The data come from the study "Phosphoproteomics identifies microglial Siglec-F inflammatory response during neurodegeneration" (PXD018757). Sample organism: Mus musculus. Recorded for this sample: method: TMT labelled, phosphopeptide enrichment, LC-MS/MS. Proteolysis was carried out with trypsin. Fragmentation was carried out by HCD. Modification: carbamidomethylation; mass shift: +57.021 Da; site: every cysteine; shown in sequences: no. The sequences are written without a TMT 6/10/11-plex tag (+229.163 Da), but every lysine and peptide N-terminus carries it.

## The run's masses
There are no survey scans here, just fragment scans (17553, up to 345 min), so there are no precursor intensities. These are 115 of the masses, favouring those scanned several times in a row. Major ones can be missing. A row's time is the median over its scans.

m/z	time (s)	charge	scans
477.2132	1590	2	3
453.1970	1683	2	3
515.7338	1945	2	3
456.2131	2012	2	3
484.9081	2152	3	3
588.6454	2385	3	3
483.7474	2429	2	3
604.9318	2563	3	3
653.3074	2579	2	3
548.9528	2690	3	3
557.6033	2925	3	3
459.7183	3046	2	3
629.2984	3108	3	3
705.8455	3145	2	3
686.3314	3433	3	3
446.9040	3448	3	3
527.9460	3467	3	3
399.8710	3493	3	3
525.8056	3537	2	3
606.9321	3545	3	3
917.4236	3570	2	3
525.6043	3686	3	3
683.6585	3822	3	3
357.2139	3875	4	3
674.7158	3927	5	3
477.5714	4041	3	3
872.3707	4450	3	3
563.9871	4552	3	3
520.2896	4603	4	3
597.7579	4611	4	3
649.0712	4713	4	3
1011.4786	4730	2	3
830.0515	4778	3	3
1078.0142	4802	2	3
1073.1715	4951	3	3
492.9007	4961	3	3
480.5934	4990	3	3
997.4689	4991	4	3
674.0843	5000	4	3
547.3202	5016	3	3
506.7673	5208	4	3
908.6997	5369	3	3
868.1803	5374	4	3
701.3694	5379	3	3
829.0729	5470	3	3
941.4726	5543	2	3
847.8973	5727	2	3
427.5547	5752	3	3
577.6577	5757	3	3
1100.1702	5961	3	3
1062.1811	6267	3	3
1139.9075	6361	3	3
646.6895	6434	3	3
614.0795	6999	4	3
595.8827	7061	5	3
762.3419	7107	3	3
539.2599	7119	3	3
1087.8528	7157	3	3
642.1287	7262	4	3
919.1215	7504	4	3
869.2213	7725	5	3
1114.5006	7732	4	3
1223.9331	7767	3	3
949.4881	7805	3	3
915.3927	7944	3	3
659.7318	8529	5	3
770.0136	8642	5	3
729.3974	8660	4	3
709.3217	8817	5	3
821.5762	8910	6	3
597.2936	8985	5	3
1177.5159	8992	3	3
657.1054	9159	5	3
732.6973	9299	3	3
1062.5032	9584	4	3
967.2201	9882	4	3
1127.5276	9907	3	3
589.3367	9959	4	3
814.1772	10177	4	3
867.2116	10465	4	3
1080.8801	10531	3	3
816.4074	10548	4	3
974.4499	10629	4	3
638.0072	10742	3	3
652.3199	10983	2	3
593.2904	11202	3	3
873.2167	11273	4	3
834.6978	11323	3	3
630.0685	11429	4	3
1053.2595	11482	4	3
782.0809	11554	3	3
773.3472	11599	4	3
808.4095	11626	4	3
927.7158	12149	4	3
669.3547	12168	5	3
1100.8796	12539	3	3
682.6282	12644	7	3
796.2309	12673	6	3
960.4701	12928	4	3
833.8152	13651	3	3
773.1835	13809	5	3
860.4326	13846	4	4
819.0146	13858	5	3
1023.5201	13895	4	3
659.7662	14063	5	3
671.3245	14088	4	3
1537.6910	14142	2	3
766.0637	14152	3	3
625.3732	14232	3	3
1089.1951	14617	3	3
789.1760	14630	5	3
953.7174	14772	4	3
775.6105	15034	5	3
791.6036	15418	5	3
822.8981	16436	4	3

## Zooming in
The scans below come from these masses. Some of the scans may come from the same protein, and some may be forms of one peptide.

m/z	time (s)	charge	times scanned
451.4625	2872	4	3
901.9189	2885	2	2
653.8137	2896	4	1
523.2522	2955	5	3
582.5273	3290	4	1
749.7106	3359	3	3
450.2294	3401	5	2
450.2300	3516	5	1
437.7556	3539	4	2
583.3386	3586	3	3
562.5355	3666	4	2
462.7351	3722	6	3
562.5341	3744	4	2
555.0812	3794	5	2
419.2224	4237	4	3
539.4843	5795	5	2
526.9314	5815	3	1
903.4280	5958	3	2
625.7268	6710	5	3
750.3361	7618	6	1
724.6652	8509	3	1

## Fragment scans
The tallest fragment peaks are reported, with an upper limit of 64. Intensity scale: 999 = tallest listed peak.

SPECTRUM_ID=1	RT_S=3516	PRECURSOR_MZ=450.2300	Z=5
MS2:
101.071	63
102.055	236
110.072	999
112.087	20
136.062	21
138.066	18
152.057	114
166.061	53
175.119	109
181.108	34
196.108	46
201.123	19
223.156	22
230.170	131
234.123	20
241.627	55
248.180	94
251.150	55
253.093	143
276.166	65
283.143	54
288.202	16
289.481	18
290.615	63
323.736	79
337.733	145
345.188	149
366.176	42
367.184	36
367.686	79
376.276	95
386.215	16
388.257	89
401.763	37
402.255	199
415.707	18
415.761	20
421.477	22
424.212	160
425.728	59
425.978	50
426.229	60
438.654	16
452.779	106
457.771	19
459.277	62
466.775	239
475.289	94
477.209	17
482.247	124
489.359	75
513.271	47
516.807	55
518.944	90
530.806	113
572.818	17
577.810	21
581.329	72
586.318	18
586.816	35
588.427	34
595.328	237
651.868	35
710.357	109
Rank 1: SKEEQELHDIHS(ph)TR, fairly high
What each peak is:
| m/z | ion |
|---|---|
| 175.119 | y1 |
| 276.166 | y2 |
| 290.615 | y4^2 |
| 337.733 | b2^2 |
| 402.255 | b3^2 |
| 466.775 | b4^2 |
| 530.806 | b5^2 |
| 595.328 | b6^2 |
| 651.868 | b7^2 |
| 518.944 | b9^3 |
| 345.188 | y3-98 |
| 482.247 | y4-98 |
| 241.627 | y4-98^2 |
| 710.357 | y6-98 |
| 424.212 | y7-98^2 |
| 457.771 | b4-18^2 |
| 586.318 | b6-18^2 |
| 586.816 | b6-17^2 |
| 223.156 | internal LH-28 |
| 251.150 | internal LH |
| 253.093 | internal HD |
| 366.176 | internal LHD |
| 101.071 | Q immonium |
| 102.055 | E immonium |
| 110.072 | H immonium |
| 112.087 | R-17 immonium |
| 230.170 | tag ion |

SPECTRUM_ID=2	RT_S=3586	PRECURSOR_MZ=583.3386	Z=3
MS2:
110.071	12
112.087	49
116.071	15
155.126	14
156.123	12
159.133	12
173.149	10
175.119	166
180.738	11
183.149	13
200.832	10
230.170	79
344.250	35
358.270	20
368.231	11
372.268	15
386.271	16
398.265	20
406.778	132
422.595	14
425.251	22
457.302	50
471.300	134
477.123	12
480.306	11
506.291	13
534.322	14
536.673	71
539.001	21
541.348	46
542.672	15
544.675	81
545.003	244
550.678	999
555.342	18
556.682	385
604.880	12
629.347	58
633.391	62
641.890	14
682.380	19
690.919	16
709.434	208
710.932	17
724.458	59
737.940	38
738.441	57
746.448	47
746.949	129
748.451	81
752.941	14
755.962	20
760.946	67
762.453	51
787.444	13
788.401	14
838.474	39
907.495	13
Rank 1: RKS(ph)EPAVGPLR, high
What each peak is:
| m/z | ion |
|---|---|
| 175.119 | y1 |
| 541.348 | y5 |
| 709.434 | y7 |
| 838.474 | y8 |
| 386.271 | b1 |
| 372.268 | b2^2 |
| 682.380 | b8^2 |
| 787.444 | b10^2 |
| 368.231 | y3-17 |
| 425.251 | y4-17 |
| 907.495 | y9-98 |
| 406.778 | b3-98^2 |
| 471.300 | b4-98^2 |
| 555.342 | b6-98^2 |
| 604.880 | b7-98^2 |
| 633.391 | b8-98^2 |
| 550.678 | precursor-98^3 |
| 112.087 | R-17 immonium |
| 230.170 | tag ion |

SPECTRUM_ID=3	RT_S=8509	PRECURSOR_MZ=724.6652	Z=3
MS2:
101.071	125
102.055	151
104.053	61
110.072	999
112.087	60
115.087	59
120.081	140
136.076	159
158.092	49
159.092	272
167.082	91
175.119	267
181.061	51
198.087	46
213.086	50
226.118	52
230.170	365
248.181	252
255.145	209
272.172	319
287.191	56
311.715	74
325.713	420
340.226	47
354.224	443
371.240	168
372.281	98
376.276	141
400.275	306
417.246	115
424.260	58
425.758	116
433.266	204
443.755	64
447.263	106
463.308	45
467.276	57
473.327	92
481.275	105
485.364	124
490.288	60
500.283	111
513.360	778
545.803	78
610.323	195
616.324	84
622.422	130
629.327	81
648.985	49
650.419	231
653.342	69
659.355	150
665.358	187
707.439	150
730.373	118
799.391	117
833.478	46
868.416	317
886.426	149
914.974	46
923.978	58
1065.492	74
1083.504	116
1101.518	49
Rank 1: GLLHGWS(ph)QSS(ph)TEEVPR, medium or GLLHGWS(ph)QS(ph)STEEVPR, very low
These differ only in where the modification sits.
What each peak is, assuming the first:
| m/z | ion |
|---|---|
| 175.119 | y1 |
| 272.172 | y2 |
| 371.240 | y3 |
| 500.283 | y4 |
| 629.327 | y5 |
| 730.373 | y6 |
| 287.191 | b1 |
| 400.275 | b2 |
| 513.360 | b3 |
| 650.419 | b4 |
| 325.713 | b4^2 |
| 707.439 | b5 |
| 354.224 | b5^2 |
| 447.263 | b6^2 |
| 158.092 | y1-17 |
| 255.145 | y2-17 |
| 799.391 | y7-98 |
| 886.426 | y8-98 |
| 545.803 | b8-98^2 |
| 372.281 | a2 |
| 485.364 | a3 |
| 622.422 | a4 |
| 101.071 | Q immonium |
| 102.055 | E immonium |
| 110.072 | H immonium |
| 112.087 | R-17 immonium |
| 159.092 | W immonium |
| 230.170 | tag ion |

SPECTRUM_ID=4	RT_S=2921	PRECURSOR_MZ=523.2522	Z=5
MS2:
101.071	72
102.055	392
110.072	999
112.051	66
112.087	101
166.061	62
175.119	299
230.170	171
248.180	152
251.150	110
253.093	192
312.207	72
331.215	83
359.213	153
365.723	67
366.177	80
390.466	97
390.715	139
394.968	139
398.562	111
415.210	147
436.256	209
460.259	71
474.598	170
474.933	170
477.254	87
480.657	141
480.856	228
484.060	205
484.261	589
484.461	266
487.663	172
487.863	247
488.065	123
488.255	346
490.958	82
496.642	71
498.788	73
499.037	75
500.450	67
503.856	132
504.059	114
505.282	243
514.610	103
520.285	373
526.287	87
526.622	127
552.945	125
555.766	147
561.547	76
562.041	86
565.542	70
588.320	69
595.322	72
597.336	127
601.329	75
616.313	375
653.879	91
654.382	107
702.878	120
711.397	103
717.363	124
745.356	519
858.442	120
Rank 1: EEQELHDIHS(ph)TRS(ph)KER, low or EEQELHDIHST(ph)RS(ph)KER, very low or EEQELHDIHS(ph)T(ph)RSKER, very low
These differ only in where the modification sits.
What each peak is, assuming the first:
| m/z | ion |
|---|---|
| 175.119 | y1 |
| 331.215 | y3^2 |
| 359.213 | b1 |
| 488.255 | b2 |
| 616.313 | b3 |
| 745.356 | b4 |
| 858.442 | b5 |
| 555.766 | b7^2 |
| 365.723 | y4-98^2 |
| 460.259 | a2 |
| 588.320 | a3 |
| 717.363 | a4 |
| 366.177 | internal LHD |
| 101.071 | Q immonium |
| 102.055 | E immonium |
| 110.072 | H immonium |
| 112.087 | R-17 immonium |
| 230.170 | tag ion |

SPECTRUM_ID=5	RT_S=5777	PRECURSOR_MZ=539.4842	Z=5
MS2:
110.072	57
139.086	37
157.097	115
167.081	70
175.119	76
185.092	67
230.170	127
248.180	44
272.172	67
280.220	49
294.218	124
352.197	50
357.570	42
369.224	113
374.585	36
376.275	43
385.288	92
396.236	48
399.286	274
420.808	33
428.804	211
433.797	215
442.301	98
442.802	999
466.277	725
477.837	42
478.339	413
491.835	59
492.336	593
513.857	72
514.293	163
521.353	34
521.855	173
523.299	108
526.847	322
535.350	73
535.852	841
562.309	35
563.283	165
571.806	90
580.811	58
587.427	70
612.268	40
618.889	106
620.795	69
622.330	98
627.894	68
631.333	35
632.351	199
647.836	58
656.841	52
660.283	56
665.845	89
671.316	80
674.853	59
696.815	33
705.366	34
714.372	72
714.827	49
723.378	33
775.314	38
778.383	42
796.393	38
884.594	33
Rank 1: KPLSVSPSTDGLRS(ph)PS(ph)PPPR, low or KPLSVS(ph)PSTDGLRSPS(ph)PPPR, low
These differ only in where the modification sits.
What each peak is, assuming the first:
| m/z | ion |
|---|---|
| 175.119 | y1 |
| 272.172 | y2 |
| 369.224 | y3 |
| 466.277 | y4 |
| 612.268 | y10^2 |
| 587.427 | b1 |
| 294.218 | b1^2 |
| 399.286 | b3^2 |
| 884.594 | b4 |
| 442.802 | b4^2 |
| 492.336 | b5^2 |
| 535.852 | b6^2 |
| 627.894 | b8^2 |
| 352.197 | y3-17 |
| 632.351 | y6-98 |
| 563.283 | y10-98^2 |
| 620.795 | y11-98^2 |
| 671.316 | y12-98^2 |
| 433.797 | b4-18^2 |
| 526.847 | b6-18^2 |
| 618.889 | b8-18^2 |
| 157.097 | internal SP-28 |
| 167.081 | internal SP-18 |
| 185.092 | internal SP |
| 230.170 | tag ion |

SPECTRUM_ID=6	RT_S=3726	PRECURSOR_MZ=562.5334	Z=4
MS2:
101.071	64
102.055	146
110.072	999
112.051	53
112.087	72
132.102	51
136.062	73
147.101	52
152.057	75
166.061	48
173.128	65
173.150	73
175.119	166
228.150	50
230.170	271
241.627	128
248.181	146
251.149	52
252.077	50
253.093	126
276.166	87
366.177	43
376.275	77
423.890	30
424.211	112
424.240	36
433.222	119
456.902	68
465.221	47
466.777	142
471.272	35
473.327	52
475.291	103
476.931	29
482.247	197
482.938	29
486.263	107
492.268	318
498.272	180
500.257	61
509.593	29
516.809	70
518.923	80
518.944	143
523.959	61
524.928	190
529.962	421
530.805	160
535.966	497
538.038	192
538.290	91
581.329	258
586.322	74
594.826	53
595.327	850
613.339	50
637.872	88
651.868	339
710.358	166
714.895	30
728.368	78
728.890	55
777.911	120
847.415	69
Same neutral mass as scan 1, in a different charge state, but 4 min later. The peaks in common include scan 1's b4^2, b5^2, b6^2, b7^2, b9^3, y1 and y2.
Rank 1: SKEEQELHDIHS(ph)TR, fairly high
What each peak is:
| m/z | ion |
|---|---|
| 175.119 | y1 |
| 276.166 | y2 |
| 466.777 | b4^2 |
| 530.805 | b5^2 |
| 595.327 | b6^2 |
| 651.868 | b7^2 |
| 777.911 | b9^2 |
| 518.944 | b9^3 |
| 482.247 | y4-98 |
| 241.627 | y4-98^2 |
| 710.358 | y6-98 |
| 847.415 | y7-98 |
| 424.211 | y7-98^2 |
| 586.322 | b6-18^2 |
| 538.038 | precursor-98^4 |
| 251.149 | internal LH |
| 253.093 | internal HD |
| 366.177 | internal LHD |
| 101.071 | Q immonium |
| 102.055 | E immonium |
| 110.072 | H immonium |
| 112.087 | R-17 immonium |
| 230.170 | tag ion |
| 538.290 | precursor-98^4 isotope |

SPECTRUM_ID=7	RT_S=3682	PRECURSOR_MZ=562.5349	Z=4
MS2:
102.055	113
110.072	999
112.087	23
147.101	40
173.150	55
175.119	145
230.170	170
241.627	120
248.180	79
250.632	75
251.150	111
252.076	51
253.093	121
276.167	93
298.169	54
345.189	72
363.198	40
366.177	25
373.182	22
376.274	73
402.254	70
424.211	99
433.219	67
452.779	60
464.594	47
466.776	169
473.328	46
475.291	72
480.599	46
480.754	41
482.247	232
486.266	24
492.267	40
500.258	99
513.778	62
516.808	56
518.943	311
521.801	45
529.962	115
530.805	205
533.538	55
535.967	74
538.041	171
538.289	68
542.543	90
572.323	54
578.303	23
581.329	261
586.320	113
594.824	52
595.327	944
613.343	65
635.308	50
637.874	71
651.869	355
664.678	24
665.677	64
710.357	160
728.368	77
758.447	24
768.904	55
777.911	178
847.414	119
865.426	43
Same neutral mass as scan 1, in a different charge state, but 3 min later. The peaks in common include scan 1's b3^2, b4^2, b5^2, b6^2, b7^2, b9^3, y1 and y2.
Rank 1: SKEEQELHDIHS(ph)TR, fairly high
What each peak is:
| m/z | ion |
|---|---|
| 175.119 | y1 |
| 276.167 | y2 |
| 402.254 | b3^2 |
| 466.776 | b4^2 |
| 530.805 | b5^2 |
| 595.327 | b6^2 |
| 651.869 | b7^2 |
| 480.599 | b8^3 |
| 777.911 | b9^2 |
| 518.943 | b9^3 |
| 345.189 | y3-98 |
| 482.247 | y4-98 |
| 241.627 | y4-98^2 |
| 298.169 | y5-98^2 |
| 710.357 | y6-98 |
| 847.414 | y7-98 |
| 424.211 | y7-98^2 |
| 480.754 | y8-98^2 |
| 521.801 | b5-18^2 |
| 586.320 | b6-18^2 |
| 768.904 | b9-18^2 |
| 538.041 | precursor-98^4 |
| 251.150 | internal LH |
| 253.093 | internal HD |
| 366.177 | internal LHD |
| 102.055 | E immonium |
| 110.072 | H immonium |
| 112.087 | R-17 immonium |
| 230.170 | tag ion |
| 538.289 | precursor-98^4 isotope |

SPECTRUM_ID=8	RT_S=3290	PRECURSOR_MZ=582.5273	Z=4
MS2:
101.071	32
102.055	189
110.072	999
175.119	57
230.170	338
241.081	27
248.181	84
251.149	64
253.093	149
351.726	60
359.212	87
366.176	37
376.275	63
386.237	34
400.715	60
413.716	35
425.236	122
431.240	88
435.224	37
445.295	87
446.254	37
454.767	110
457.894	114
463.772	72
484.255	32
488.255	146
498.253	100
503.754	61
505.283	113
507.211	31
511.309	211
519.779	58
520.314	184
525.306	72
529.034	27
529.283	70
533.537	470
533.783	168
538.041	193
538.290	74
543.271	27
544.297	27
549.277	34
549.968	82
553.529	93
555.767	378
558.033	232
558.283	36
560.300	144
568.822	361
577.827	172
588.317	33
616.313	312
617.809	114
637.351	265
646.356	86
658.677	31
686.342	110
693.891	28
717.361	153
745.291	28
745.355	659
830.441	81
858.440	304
Rank 1: EEQELHDIHS(ph)TRS(ph)K, fairly high
What each peak is:
| m/z | ion |
|---|---|
| 376.275 | y1 |
| 543.271 | y2 |
| 400.715 | y4^2 |
| 359.212 | b1 |
| 488.255 | b2 |
| 616.313 | b3 |
| 745.355 | b4 |
| 858.440 | b5 |
| 498.253 | b6^2 |
| 555.767 | b7^2 |
| 445.295 | y2-98 |
| 351.726 | y4-98^2 |
| 435.224 | y5-98^2 |
| 503.754 | y6-98^2 |
| 560.300 | y7-98^2 |
| 617.809 | y8-98^2 |
| 686.342 | y9-98^2 |
| 588.317 | a3 |
| 717.361 | a4 |
| 830.441 | a5 |
| 558.033 | precursor-98^4 |
| 251.149 | internal LH |
| 253.093 | internal HD |
| 366.176 | internal LHD |
| 101.071 | Q immonium |
| 102.055 | E immonium |
| 110.072 | H immonium |
| 230.170 | tag ion |
| 558.283 | precursor-98^4 isotope |

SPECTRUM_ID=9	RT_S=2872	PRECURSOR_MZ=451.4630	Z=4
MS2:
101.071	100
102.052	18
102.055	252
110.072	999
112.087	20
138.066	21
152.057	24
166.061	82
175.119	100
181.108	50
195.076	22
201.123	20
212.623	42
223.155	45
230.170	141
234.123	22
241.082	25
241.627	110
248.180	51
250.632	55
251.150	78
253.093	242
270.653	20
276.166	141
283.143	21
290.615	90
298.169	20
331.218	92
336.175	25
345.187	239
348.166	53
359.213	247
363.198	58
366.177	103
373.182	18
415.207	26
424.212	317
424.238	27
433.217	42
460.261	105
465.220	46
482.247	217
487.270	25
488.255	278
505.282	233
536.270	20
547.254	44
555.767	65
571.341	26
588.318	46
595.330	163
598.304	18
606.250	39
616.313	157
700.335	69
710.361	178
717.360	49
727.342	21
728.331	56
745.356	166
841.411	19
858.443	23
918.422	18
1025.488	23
Compared with scan 6, the neutral mass is about 444.28 Da lighter. The peaks in common include scan 6's y1 and y2. Moved by the same mass, divided by the ion's charge: that scan's b9^2 to 555.767 (b7^2 here).
Rank 1: EEQELHDIHS(ph)TR, fairly high
What each peak is:
| m/z | ion |
|---|---|
| 175.119 | y1 |
| 276.166 | y2 |
| 290.615 | y4^2 |
| 359.213 | b1 |
| 488.255 | b2 |
| 616.313 | b3 |
| 745.356 | b4 |
| 858.443 | b5 |
| 555.767 | b7^2 |
| 345.187 | y3-98 |
| 482.247 | y4-98 |
| 241.627 | y4-98^2 |
| 595.330 | y5-98 |
| 298.169 | y5-98^2 |
| 710.361 | y6-98 |
| 424.212 | y7-98^2 |
| 598.304 | b3-18 |
| 727.342 | b4-18 |
| 728.331 | b4-17 |
| 841.411 | b5-17 |
| 547.254 | b7-17^2 |
| 331.218 | a1 |
| 460.261 | a2 |
| 588.318 | a3 |
| 717.360 | a4 |
| 223.155 | internal LH-28 |
| 251.150 | internal LH |
| 253.093 | internal HD |
| 366.177 | internal LHD |
| 101.071 | Q immonium |
| 102.055 | E immonium |
| 110.072 | H immonium |
| 112.087 | R-17 immonium |
| 230.170 | tag ion |

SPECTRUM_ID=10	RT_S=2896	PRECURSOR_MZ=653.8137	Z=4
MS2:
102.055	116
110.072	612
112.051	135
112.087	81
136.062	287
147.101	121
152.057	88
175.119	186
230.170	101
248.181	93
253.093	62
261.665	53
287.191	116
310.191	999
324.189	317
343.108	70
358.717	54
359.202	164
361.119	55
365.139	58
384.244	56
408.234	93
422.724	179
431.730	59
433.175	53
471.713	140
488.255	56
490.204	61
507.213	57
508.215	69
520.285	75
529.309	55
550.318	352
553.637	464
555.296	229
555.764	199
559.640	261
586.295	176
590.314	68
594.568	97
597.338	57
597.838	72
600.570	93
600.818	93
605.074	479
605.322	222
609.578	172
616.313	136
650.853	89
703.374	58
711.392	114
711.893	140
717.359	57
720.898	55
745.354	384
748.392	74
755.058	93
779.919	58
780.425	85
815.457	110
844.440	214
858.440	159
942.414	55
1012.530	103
Rank 1: EEQELHDIHS(ph)TRS(ph)KER, low or EEQELHDIHS(ph)T(ph)RSKER, very low or EEQELHDIHST(ph)RS(ph)KER, very low
These differ only in where the modification sits.
What each peak is, assuming the first:
| m/z | ion |
|---|---|
| 175.119 | y1 |
| 488.255 | b2 |
| 616.313 | b3 |
| 745.354 | b4 |
| 858.440 | b5 |
| 555.764 | b7^2 |
| 717.359 | a4 |
| 102.055 | E immonium |
| 110.072 | H immonium |
| 112.087 | R-17 immonium |
| 230.170 | tag ion |

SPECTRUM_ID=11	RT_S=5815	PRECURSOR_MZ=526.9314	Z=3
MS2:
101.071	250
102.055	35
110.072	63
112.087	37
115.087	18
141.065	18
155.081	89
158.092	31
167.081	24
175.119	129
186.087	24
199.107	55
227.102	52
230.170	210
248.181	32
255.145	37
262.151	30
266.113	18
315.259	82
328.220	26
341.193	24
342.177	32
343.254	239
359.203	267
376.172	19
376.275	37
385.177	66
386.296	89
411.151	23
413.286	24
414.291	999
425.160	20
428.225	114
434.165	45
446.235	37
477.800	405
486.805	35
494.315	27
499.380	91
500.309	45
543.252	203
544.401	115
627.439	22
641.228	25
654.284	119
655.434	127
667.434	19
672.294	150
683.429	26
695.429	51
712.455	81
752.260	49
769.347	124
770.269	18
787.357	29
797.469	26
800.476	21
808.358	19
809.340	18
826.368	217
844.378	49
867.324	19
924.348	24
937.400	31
Rank 1: LAIQGPEDS(ph)PSR, high
What each peak is:
| m/z | ion |
|---|---|
| 175.119 | y1 |
| 262.151 | y2 |
| 359.203 | y3 |
| 641.228 | y5 |
| 770.269 | y6 |
| 867.324 | y7 |
| 434.165 | y7^2 |
| 924.348 | y8 |
| 343.254 | b1 |
| 414.291 | b2 |
| 655.434 | b4 |
| 712.455 | b5 |
| 158.092 | y1-17 |
| 341.193 | y3-18 |
| 342.177 | y3-17 |
| 428.225 | y4-98 |
| 543.252 | y5-98 |
| 672.294 | y6-98 |
| 752.260 | y6-18 |
| 769.347 | y7-98 |
| 385.177 | y7-98^2 |
| 425.160 | y7-18^2 |
| 826.368 | y8-98 |
| 695.429 | b5-17 |
| 315.259 | a1 |
| 386.296 | a2 |
| 499.380 | a3 |
| 627.439 | a4 |
| 155.081 | internal GP |
| 186.087 | internal QG |
| 199.107 | internal PE-28 |
| 227.102 | internal PE |
| 101.071 | Q immonium |
| 102.055 | E immonium |
| 112.087 | R-17 immonium |
| 230.170 | tag ion |

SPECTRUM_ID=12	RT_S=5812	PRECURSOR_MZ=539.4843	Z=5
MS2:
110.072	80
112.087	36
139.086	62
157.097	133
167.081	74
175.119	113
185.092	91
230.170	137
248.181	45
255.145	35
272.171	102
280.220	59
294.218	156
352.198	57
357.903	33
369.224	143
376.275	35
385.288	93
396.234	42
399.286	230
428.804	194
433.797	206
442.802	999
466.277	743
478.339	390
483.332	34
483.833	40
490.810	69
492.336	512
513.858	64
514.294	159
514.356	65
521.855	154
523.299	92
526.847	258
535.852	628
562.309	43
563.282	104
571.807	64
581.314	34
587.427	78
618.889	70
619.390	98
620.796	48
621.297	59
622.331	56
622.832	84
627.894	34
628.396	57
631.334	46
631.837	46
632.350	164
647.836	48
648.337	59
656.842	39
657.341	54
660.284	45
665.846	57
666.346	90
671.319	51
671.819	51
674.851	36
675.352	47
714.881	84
Rank 1: KPLSVSPSTDGLRS(ph)PS(ph)PPPR, low or KPLSVS(ph)PSTDGLRSPS(ph)PPPR, very low or KPLS(ph)VSPSTDGLRSPS(ph)PPPR, very low
These differ only in where the modification sits.
What each peak is, assuming the first:
| m/z | ion |
|---|---|
| 175.119 | y1 |
| 272.171 | y2 |
| 369.224 | y3 |
| 466.277 | y4 |
| 587.427 | b1 |
| 294.218 | b1^2 |
| 399.286 | b3^2 |
| 442.802 | b4^2 |
| 492.336 | b5^2 |
| 535.852 | b6^2 |
| 627.894 | b8^2 |
| 255.145 | y2-17 |
| 352.198 | y3-17 |
| 632.350 | y6-98 |
| 563.282 | y10-98^2 |
| 620.796 | y11-98^2 |
| 671.319 | y12-98^2 |
| 433.797 | b4-18^2 |
| 483.332 | b5-18^2 |
| 526.847 | b6-18^2 |
| 618.889 | b8-18^2 |
| 157.097 | internal SP-28 |
| 167.081 | internal SP-18 |
| 185.092 | internal SP |
| 112.087 | R-17 immonium |
| 230.170 | tag ion |
| 483.833 | b5-18^2 isotope |
| 619.390 | b8-18^2 isotope |
| 621.297 | y11-98^2 isotope |
| 671.819 | y12-98^2 isotope |

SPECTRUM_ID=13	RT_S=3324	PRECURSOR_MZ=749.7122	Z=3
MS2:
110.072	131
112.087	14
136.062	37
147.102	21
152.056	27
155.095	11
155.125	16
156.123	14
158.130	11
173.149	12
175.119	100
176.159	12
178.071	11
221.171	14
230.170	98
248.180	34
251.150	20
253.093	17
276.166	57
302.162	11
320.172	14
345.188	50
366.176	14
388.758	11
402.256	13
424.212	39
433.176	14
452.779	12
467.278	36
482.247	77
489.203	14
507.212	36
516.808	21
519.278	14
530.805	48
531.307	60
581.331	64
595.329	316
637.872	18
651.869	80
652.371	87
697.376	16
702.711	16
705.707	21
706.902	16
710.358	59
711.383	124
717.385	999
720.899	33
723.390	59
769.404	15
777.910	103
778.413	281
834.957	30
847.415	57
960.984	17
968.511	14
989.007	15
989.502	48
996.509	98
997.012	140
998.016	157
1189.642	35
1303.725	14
The same neutral mass as scan 1, at another charge, but 3 min earlier. The peaks in common include that scan's b3^2, b5^2, b6^2, b7^2, y1 and y2.
Rank 1: SKEEQELHDIHS(ph)TR, fairly high
What each peak is:
| m/z | ion |
|---|---|
| 175.119 | y1 |
| 276.166 | y2 |
| 402.256 | b3^2 |
| 530.805 | b5^2 |
| 1189.642 | b6 |
| 595.329 | b6^2 |
| 651.869 | b7^2 |
| 777.910 | b9^2 |
| 345.188 | y3-98 |
| 482.247 | y4-98 |
| 710.358 | y6-98 |
| 847.415 | y7-98 |
| 424.212 | y7-98^2 |
| 769.404 | b9-17^2 |
| 366.176 | internal LHD |
| 110.072 | H immonium |
| 112.087 | R-17 immonium |
| 230.170 | tag ion |
| 531.307 | b5^2 isotope |
| 652.371 | b7^2 isotope |

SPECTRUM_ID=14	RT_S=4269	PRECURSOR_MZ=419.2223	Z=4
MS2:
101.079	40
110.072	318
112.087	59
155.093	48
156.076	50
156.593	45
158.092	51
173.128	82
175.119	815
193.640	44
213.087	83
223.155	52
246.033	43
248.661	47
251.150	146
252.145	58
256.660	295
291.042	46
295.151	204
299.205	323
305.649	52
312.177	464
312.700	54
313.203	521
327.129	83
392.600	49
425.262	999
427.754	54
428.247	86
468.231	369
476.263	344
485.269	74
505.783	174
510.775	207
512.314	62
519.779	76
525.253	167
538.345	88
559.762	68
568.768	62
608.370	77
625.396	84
Rank 1: RGS(ph)LPDNSILHR, high
What each peak is:
| m/z | ion |
|---|---|
| 175.119 | y1 |
| 312.177 | y2 |
| 156.593 | y2^2 |
| 425.262 | y3 |
| 538.345 | y4 |
| 193.640 | b1^2 |
| 305.649 | b3^2 |
| 468.231 | b6^2 |
| 525.253 | b7^2 |
| 568.768 | b8^2 |
| 158.092 | y1-17 |
| 295.151 | y2-17 |
| 512.314 | b3-98 |
| 256.660 | b3-98^2 |
| 625.396 | b4-98 |
| 313.203 | b4-98^2 |
| 519.779 | b8-98^2 |
| 559.762 | b8-18^2 |
| 213.087 | internal PD |
| 223.155 | internal LH-28 |
| 251.150 | internal LH |
| 327.129 | internal PDN |
| 428.247 | internal NSIL |
| 110.072 | H immonium |
| 112.087 | R-17 immonium |

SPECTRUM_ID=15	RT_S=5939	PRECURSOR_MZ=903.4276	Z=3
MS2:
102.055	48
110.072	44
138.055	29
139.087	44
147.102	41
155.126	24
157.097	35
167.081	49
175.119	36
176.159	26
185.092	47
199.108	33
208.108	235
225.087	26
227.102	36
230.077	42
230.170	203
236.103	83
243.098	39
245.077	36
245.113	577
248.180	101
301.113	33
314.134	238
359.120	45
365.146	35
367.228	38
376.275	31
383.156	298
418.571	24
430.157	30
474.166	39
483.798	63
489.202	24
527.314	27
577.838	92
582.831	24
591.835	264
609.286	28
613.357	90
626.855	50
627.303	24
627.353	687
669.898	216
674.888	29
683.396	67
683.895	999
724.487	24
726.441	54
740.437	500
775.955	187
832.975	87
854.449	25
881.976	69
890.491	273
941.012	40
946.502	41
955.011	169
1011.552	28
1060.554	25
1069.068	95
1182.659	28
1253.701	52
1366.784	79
Rank 1: HKQNSEALIANDELDCS(ph)PE, high
What each peak is:
| m/z | ion |
|---|---|
| 245.113 | y2 |
| 367.228 | b1 |
| 724.487 | b2 |
| 483.798 | b4^2 |
| 527.314 | b5^2 |
| 1182.659 | b6 |
| 591.835 | b6^2 |
| 1253.701 | b7 |
| 627.353 | b7^2 |
| 1366.784 | b8 |
| 683.895 | b8^2 |
| 740.437 | b9^2 |
| 775.955 | b10^2 |
| 832.975 | b11^2 |
| 890.491 | b12^2 |
| 955.011 | b13^2 |
| 1011.552 | b14^2 |
| 1069.068 | b15^2 |
| 227.102 | y2-18 |
| 314.134 | y3-98 |
| 474.166 | y4-98 |
| 582.831 | b6-18^2 |
| 674.888 | b8-18^2 |
| 881.976 | b12-17^2 |
| 946.502 | b13-17^2 |
| 1060.554 | b15-17^2 |
| 230.077 | internal ND |
| 245.077 | internal DE |
| 301.113 | internal AND |
| 359.120 | internal NDE |
| 430.157 | internal ANDE |
| 102.055 | E immonium |
| 110.072 | H immonium |
| 230.170 | tag ion |

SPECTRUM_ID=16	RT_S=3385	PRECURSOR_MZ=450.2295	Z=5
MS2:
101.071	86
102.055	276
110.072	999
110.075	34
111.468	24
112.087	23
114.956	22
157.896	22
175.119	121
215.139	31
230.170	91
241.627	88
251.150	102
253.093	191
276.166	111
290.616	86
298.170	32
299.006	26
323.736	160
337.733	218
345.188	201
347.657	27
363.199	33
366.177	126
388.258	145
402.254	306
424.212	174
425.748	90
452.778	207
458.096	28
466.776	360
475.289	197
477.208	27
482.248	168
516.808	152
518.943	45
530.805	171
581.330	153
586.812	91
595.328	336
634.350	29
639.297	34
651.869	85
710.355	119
Same neutral mass as scan 7, at another charge, but 5 min earlier. Recurring here: that scan's b3^2, b4^2, b5^2, b6^2, b7^2, b9^3, y1 and y2.
Rank 1: SKEEQELHDIHS(ph)TR, fairly high
What each peak is:
| m/z | ion |
|---|---|
| 175.119 | y1 |
| 276.166 | y2 |
| 290.616 | y4^2 |
| 337.733 | b2^2 |
| 402.254 | b3^2 |
| 466.776 | b4^2 |
| 530.805 | b5^2 |
| 595.328 | b6^2 |
| 651.869 | b7^2 |
| 518.943 | b9^3 |
| 345.188 | y3-98 |
| 482.248 | y4-98 |
| 241.627 | y4-98^2 |
| 298.170 | y5-98^2 |
| 710.355 | y6-98 |
| 424.212 | y7-98^2 |
| 586.812 | b6-17^2 |
| 251.150 | internal LH |
| 253.093 | internal HD |
| 366.177 | internal LHD |
| 101.071 | Q immonium |
| 102.055 | E immonium |
| 110.072 | H immonium |
| 112.087 | R-17 immonium |
| 230.170 | tag ion |

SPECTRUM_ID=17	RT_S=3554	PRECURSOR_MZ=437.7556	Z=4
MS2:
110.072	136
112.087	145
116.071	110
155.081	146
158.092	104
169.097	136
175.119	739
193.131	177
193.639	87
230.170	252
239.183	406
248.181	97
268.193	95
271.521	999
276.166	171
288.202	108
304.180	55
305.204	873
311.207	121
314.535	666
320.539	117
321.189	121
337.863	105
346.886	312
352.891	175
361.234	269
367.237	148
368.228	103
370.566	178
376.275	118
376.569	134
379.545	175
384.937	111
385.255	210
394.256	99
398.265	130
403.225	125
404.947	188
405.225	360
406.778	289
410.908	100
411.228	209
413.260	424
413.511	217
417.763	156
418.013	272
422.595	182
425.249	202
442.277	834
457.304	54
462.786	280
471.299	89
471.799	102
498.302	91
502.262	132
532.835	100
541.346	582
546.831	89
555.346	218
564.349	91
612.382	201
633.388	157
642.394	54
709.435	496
The same neutral mass as scan 2, at another charge. Shared peaks include that scan's y1, y5 and y7.
Rank 1: RKS(ph)EPAVGPLR, high
What each peak is:
| m/z | ion |
|---|---|
| 175.119 | y1 |
| 288.202 | y2 |
| 385.255 | y3 |
| 193.131 | y3^2 |
| 442.277 | y4 |
| 541.346 | y5 |
| 612.382 | y6 |
| 709.435 | y7 |
| 193.639 | b1^2 |
| 304.180 | b3^3 |
| 379.545 | b5^3 |
| 403.225 | b6^3 |
| 158.092 | y1-17 |
| 368.228 | y3-17 |
| 425.249 | y4-17 |
| 411.228 | y8-17^2 |
| 406.778 | b3-98^2 |
| 471.299 | b4-98^2 |
| 555.346 | b6-98^2 |
| 633.388 | b8-98^2 |
| 413.260 | precursor-98^4 |
| 112.087 | R-17 immonium |
| 230.170 | tag ion |
| 413.511 | precursor-98^4 isotope |
| 471.799 | b4-98^2 isotope |

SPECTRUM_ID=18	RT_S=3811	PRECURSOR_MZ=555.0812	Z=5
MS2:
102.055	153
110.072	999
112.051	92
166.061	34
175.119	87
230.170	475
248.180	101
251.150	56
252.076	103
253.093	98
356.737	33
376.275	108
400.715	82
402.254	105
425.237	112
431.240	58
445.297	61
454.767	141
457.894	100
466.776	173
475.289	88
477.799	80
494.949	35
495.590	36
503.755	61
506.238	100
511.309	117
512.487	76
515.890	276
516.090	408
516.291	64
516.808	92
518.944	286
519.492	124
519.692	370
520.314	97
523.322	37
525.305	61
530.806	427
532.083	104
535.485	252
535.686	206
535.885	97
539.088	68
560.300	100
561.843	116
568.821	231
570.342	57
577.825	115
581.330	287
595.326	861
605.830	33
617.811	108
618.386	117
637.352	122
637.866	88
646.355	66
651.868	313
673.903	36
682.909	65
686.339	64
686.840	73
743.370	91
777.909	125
Compared with scan 8, the neutral mass is about 444.29 Da heavier. Shared peaks include scan 8's y1 and y4^2. Shifted by that mass, divided by the ion's charge: that scan's b7^2 to 777.909 (b9^2 here).
Rank 1: SKEEQELHDIHS(ph)TRS(ph)K, medium or SKEEQELHDIHS(ph)T(ph)RSK, very low or SKEEQELHDIHST(ph)RS(ph)K, very low
These differ only in where the modification sits.
What each peak is, assuming the first:
| m/z | ion |
|---|---|
| 376.275 | y1 |
| 400.715 | y4^2 |
| 402.254 | b3^2 |
| 466.776 | b4^2 |
| 530.806 | b5^2 |
| 595.326 | b6^2 |
| 651.868 | b7^2 |
| 777.909 | b9^2 |
| 518.944 | b9^3 |
| 445.297 | y2-98 |
| 503.755 | y6-98^2 |
| 560.300 | y7-98^2 |
| 617.811 | y8-98^2 |
| 686.339 | y9-98^2 |
| 535.485 | precursor-98^5 |
| 251.150 | internal LH |
| 253.093 | internal HD |
| 102.055 | E immonium |
| 110.072 | H immonium |
| 230.170 | tag ion |
| 535.686 | precursor-98^5 isotope |
| 535.885 | precursor-98^5 2nd isotope |
| 686.840 | y9-98^2 isotope |

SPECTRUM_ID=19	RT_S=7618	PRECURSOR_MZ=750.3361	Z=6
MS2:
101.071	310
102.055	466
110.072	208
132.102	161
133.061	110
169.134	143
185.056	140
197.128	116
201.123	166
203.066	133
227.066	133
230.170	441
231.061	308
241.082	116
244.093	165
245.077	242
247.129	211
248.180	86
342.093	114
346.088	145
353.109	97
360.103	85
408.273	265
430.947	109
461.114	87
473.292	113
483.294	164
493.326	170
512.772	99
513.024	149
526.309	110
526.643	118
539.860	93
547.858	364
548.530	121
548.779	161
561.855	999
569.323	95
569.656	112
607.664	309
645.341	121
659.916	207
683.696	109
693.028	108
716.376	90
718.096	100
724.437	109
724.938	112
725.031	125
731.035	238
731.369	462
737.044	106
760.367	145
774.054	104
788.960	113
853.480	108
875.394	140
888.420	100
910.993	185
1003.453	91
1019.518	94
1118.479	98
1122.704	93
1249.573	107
Rank 1: LKDLGHPVEEEDES(ph)GDQEDDDDEIDDGDKDQDI, fairly high
What each peak is:
| m/z | ion |
|---|---|
| 132.102 | y1 |
| 247.129 | y2 |
| 1019.518 | y7 |
| 1249.573 | y9 |
| 408.273 | b3^2 |
| 493.326 | b5^2 |
| 1122.704 | b6 |
| 561.855 | b6^2 |
| 659.916 | b8^2 |
| 724.437 | b9^2 |
| 483.294 | b9^3 |
| 788.960 | b10^2 |
| 526.309 | b10^3 |
| 853.480 | b11^2 |
| 569.323 | b11^3 |
| 910.993 | b12^2 |
| 607.664 | b12^3 |
| 342.093 | internal EDD-18 |
| 346.088 | internal DDD |
| 360.103 | internal EDD |
| 461.114 | internal DDDD |
| 645.341 | internal DGDK |
| 716.376 | internal DKDQ |
| 101.071 | Q immonium |
| 102.055 | E immonium |
| 110.072 | H immonium |
| 230.170 | tag ion |
| 526.643 | b10^3 isotope |
| 569.656 | b11^3 isotope |
| 724.938 | b9^2 isotope |

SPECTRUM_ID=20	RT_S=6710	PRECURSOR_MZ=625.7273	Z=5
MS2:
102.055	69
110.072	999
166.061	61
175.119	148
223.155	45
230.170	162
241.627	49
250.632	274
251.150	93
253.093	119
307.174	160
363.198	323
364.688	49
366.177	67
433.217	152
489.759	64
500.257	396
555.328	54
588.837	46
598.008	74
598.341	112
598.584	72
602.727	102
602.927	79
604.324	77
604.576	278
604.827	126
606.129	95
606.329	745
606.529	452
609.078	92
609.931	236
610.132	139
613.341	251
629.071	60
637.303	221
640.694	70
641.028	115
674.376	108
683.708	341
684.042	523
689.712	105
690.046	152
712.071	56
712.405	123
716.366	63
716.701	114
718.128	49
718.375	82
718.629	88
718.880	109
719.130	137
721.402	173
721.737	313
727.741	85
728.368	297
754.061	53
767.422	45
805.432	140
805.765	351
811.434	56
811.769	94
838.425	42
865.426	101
Rank 1: YEDIKS(ph)KEEQELHDIHSTR, fairly high
What each peak is:
| m/z | ion |
|---|---|
| 175.119 | y1 |
| 363.198 | y3 |
| 500.257 | y4 |
| 250.632 | y4^2 |
| 613.341 | y5 |
| 307.174 | y5^2 |
| 728.368 | y6 |
| 364.688 | y6^2 |
| 865.426 | y7 |
| 433.217 | y7^2 |
| 489.759 | y8^2 |
| 637.303 | b3 |
| 716.366 | b11^3 |
| 754.061 | b12^3 |
| 241.627 | y4-18^2 |
| 588.837 | b6-98^2 |
| 606.129 | precursor-98^5 |
| 366.177 | internal LHD |
| 102.055 | E immonium |
| 110.072 | H immonium |
| 230.170 | tag ion |
| 716.701 | b11^3 isotope |

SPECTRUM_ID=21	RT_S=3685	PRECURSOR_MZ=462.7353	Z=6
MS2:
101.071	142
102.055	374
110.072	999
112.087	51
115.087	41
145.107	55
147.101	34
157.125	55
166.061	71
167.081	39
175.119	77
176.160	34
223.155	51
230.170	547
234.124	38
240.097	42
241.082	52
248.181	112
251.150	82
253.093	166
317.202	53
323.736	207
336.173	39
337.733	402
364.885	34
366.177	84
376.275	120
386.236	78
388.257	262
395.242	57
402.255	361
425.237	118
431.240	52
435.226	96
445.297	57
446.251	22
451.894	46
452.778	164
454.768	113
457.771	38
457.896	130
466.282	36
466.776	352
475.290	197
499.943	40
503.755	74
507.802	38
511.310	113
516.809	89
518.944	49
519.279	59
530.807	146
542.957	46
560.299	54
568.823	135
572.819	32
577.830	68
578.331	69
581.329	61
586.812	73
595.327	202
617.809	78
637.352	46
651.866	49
Against scan 13, this peptide measures about 524.25 Da heavier. The peaks in common include scan 13's b3^2, b5^2, b6^2 and b7^2.
Rank 1: SKEEQELHDIHS(ph)TRS(ph)K, low or SKEEQELHDIHST(ph)RS(ph)K, very low or SKEEQELHDIHS(ph)T(ph)RSK, very low
These differ only in where the modification sits.
What each peak is, assuming the first:
| m/z | ion |
|---|---|
| 376.275 | y1 |
| 317.202 | b1 |
| 337.733 | b2^2 |
| 402.255 | b3^2 |
| 466.776 | b4^2 |
| 530.807 | b5^2 |
| 595.327 | b6^2 |
| 651.866 | b7^2 |
| 518.944 | b9^3 |
| 445.297 | y2-98 |
| 223.155 | y2-98^2 |
| 435.226 | y5-98^2 |
| 503.755 | y6-98^2 |
| 560.299 | y7-98^2 |
| 617.809 | y8-98^2 |
| 457.771 | b4-18^2 |
| 586.812 | b6-17^2 |
| 251.150 | internal LH |
| 253.093 | internal HD |
| 366.177 | internal LHD |
| 101.071 | Q immonium |
| 102.055 | E immonium |
| 110.072 | H immonium |
| 112.087 | R-17 immonium |
| 230.170 | tag ion |
| 519.279 | b9^3 isotope |

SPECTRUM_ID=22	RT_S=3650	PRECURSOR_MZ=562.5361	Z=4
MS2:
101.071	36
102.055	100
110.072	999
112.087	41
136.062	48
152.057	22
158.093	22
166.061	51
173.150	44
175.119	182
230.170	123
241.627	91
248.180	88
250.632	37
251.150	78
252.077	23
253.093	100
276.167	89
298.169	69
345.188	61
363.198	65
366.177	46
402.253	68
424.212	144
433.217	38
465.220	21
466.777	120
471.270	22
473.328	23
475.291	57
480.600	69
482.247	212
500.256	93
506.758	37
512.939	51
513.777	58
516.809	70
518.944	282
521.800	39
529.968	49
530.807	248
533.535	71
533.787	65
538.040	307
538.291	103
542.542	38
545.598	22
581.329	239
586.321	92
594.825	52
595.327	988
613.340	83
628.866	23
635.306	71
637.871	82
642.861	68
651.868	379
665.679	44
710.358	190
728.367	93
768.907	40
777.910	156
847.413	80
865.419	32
Against scan 20, this peptide measures about 877.48 Da lighter. The peaks in common include that scan's y1, y3, y4, y4^2, y5, y6, y7 and y7^2.
Rank 1: S(ph)KEEQELHDIHSTR, medium or SKEEQELHDIHS(ph)TR, very low
These differ only in where the modification sits.
What each peak is, assuming the first:
| m/z | ion |
|---|---|
| 175.119 | y1 |
| 276.167 | y2 |
| 363.198 | y3 |
| 500.256 | y4 |
| 250.632 | y4^2 |
| 613.340 | y5 |
| 728.367 | y6 |
| 865.419 | y7 |
| 433.217 | y7^2 |
| 506.758 | b4^2 |
| 635.306 | b6^2 |
| 545.598 | b9^3 |
| 158.093 | y1-17 |
| 345.188 | y3-18 |
| 482.247 | y4-18 |
| 241.627 | y4-18^2 |
| 595.327 | y5-18 |
| 298.169 | y5-18^2 |
| 710.358 | y6-18 |
| 847.413 | y7-18 |
| 424.212 | y7-18^2 |
| 521.800 | b5-98^2 |
| 586.321 | b6-98^2 |
| 642.861 | b7-98^2 |
| 768.907 | b9-98^2 |
| 538.040 | precursor-98^4 |
| 251.150 | internal LH |
| 253.093 | internal HD |
| 366.177 | internal LHD |
| 101.071 | Q immonium |
| 102.055 | E immonium |
| 110.072 | H immonium |
| 112.087 | R-17 immonium |
| 230.170 | tag ion |
| 538.291 | precursor-98^4 isotope |

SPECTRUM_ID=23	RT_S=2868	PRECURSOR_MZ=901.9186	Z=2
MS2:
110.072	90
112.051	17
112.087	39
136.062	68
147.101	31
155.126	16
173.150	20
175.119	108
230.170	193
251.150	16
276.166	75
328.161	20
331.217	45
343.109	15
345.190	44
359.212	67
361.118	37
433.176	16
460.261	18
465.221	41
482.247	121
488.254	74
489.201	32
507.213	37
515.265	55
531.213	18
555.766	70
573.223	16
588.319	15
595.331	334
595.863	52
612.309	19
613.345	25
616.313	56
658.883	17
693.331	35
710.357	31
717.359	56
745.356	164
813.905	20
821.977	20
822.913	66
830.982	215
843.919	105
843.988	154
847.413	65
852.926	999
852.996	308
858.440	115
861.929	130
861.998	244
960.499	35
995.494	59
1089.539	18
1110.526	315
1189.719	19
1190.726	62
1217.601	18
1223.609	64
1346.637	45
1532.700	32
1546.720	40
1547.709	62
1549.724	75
Same neutral mass as scan 9, at another charge and at about the same time. The peaks in common include scan 9's b1, b2, b3, b4, b5, b7^2, y1 and y2.
Rank 1: EEQELHDIHS(ph)TR, high
What each peak is:
| m/z | ion |
|---|---|
| 175.119 | y1 |
| 276.166 | y2 |
| 359.212 | b1 |
| 488.254 | b2 |
| 616.313 | b3 |
| 745.356 | b4 |
| 858.440 | b5 |
| 995.494 | b6 |
| 1110.526 | b7 |
| 555.766 | b7^2 |
| 1223.609 | b8 |
| 612.309 | b8^2 |
| 345.190 | y3-98 |
| 482.247 | y4-98 |
| 595.331 | y5-98 |
| 710.357 | y6-98 |
| 847.413 | y7-98 |
| 960.499 | y8-98 |
| 1089.539 | y9-98 |
| 1217.601 | y10-98 |
| 1346.637 | y11-98 |
| 331.217 | a1 |
| 460.261 | a2 |
| 588.319 | a3 |
| 717.359 | a4 |
| 852.926 | precursor-98^2 |
| 251.150 | internal LH |
| 110.072 | H immonium |
| 112.087 | R-17 immonium |
| 230.170 | tag ion |

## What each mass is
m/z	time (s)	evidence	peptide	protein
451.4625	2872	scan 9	EEQELHDIHS(ph)TR	Gpm6a
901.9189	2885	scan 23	EEQELHDIHS(ph)TR	Gpm6a
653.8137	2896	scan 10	EEQELHDIHS(ph)TRS(ph)KER (site uncertain)	Gpm6a
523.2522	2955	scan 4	EEQELHDIHS(ph)TRS(ph)KER (site uncertain)	Gpm6a
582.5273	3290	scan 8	EEQELHDIHS(ph)TRS(ph)K	Gpm6a
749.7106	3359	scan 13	SKEEQELHDIHS(ph)TR	Gpm6a
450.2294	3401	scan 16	SKEEQELHDIHS(ph)TR	Gpm6a
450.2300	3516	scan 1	SKEEQELHDIHS(ph)TR	Gpm6a
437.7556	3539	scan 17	RKS(ph)EPAVGPLR	Sorbs2 (or a close relative)
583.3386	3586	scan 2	RKS(ph)EPAVGPLR	Sorbs2 (or a close relative)
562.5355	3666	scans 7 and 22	SKEEQELHDIHS(ph)TR	Gpm6a
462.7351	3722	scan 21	SKEEQELHDIHS(ph)TRS(ph)K (site uncertain)	Gpm6a
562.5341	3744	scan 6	SKEEQELHDIHS(ph)TR	Gpm6a
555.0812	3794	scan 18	SKEEQELHDIHS(ph)TRS(ph)K (site uncertain)	Gpm6a
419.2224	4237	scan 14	RGS(ph)LPDNSILHR	Sorbs2 (or a close relative)
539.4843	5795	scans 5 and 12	KPLSVSPSTDGLRS(ph)PS(ph)PPPR (site uncertain)	Sorbs2 (or a close relative)
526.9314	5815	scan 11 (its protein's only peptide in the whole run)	LAIQGPEDS(ph)PSR	Mlf2 (rests on one peptide)
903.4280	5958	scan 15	HKQNSEALIANDELDCS(ph)PE	Slc7a14
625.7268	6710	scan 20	YEDIKS(ph)KEEQELHDIHSTR	Gpm6a
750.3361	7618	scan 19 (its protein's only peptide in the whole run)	LKDLGHPVEEEDES(ph)GDQEDDDDEIDDGDKDQDI	Uso1 (rests on one peptide)
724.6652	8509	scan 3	GLLHGWS(ph)QSS(ph)TEEVPR (site uncertain)	Sorbs2 (or a close relative)

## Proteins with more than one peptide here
- Scans 1, 4, 6, 7, 8, 9, 10, 13, 16, 18, 20, 21, 22 and 23: 6 peptides of Neuronal membrane glycoprotein M6-a (Gpm6a, P35802). These scans cover residues 251-273 of its 278 residues.
- Scans 2, 3, 5, 12, 14 and 17: 4 peptides of Isoform 2 of Sorbin and SH3 domain-containing protein 2 (Sorbs2, Q3UTJ2-2). These scans cover residues 340-359, 452-462, 683-698 and 942-953 of its 1295 residues. Each could also come from a close relative.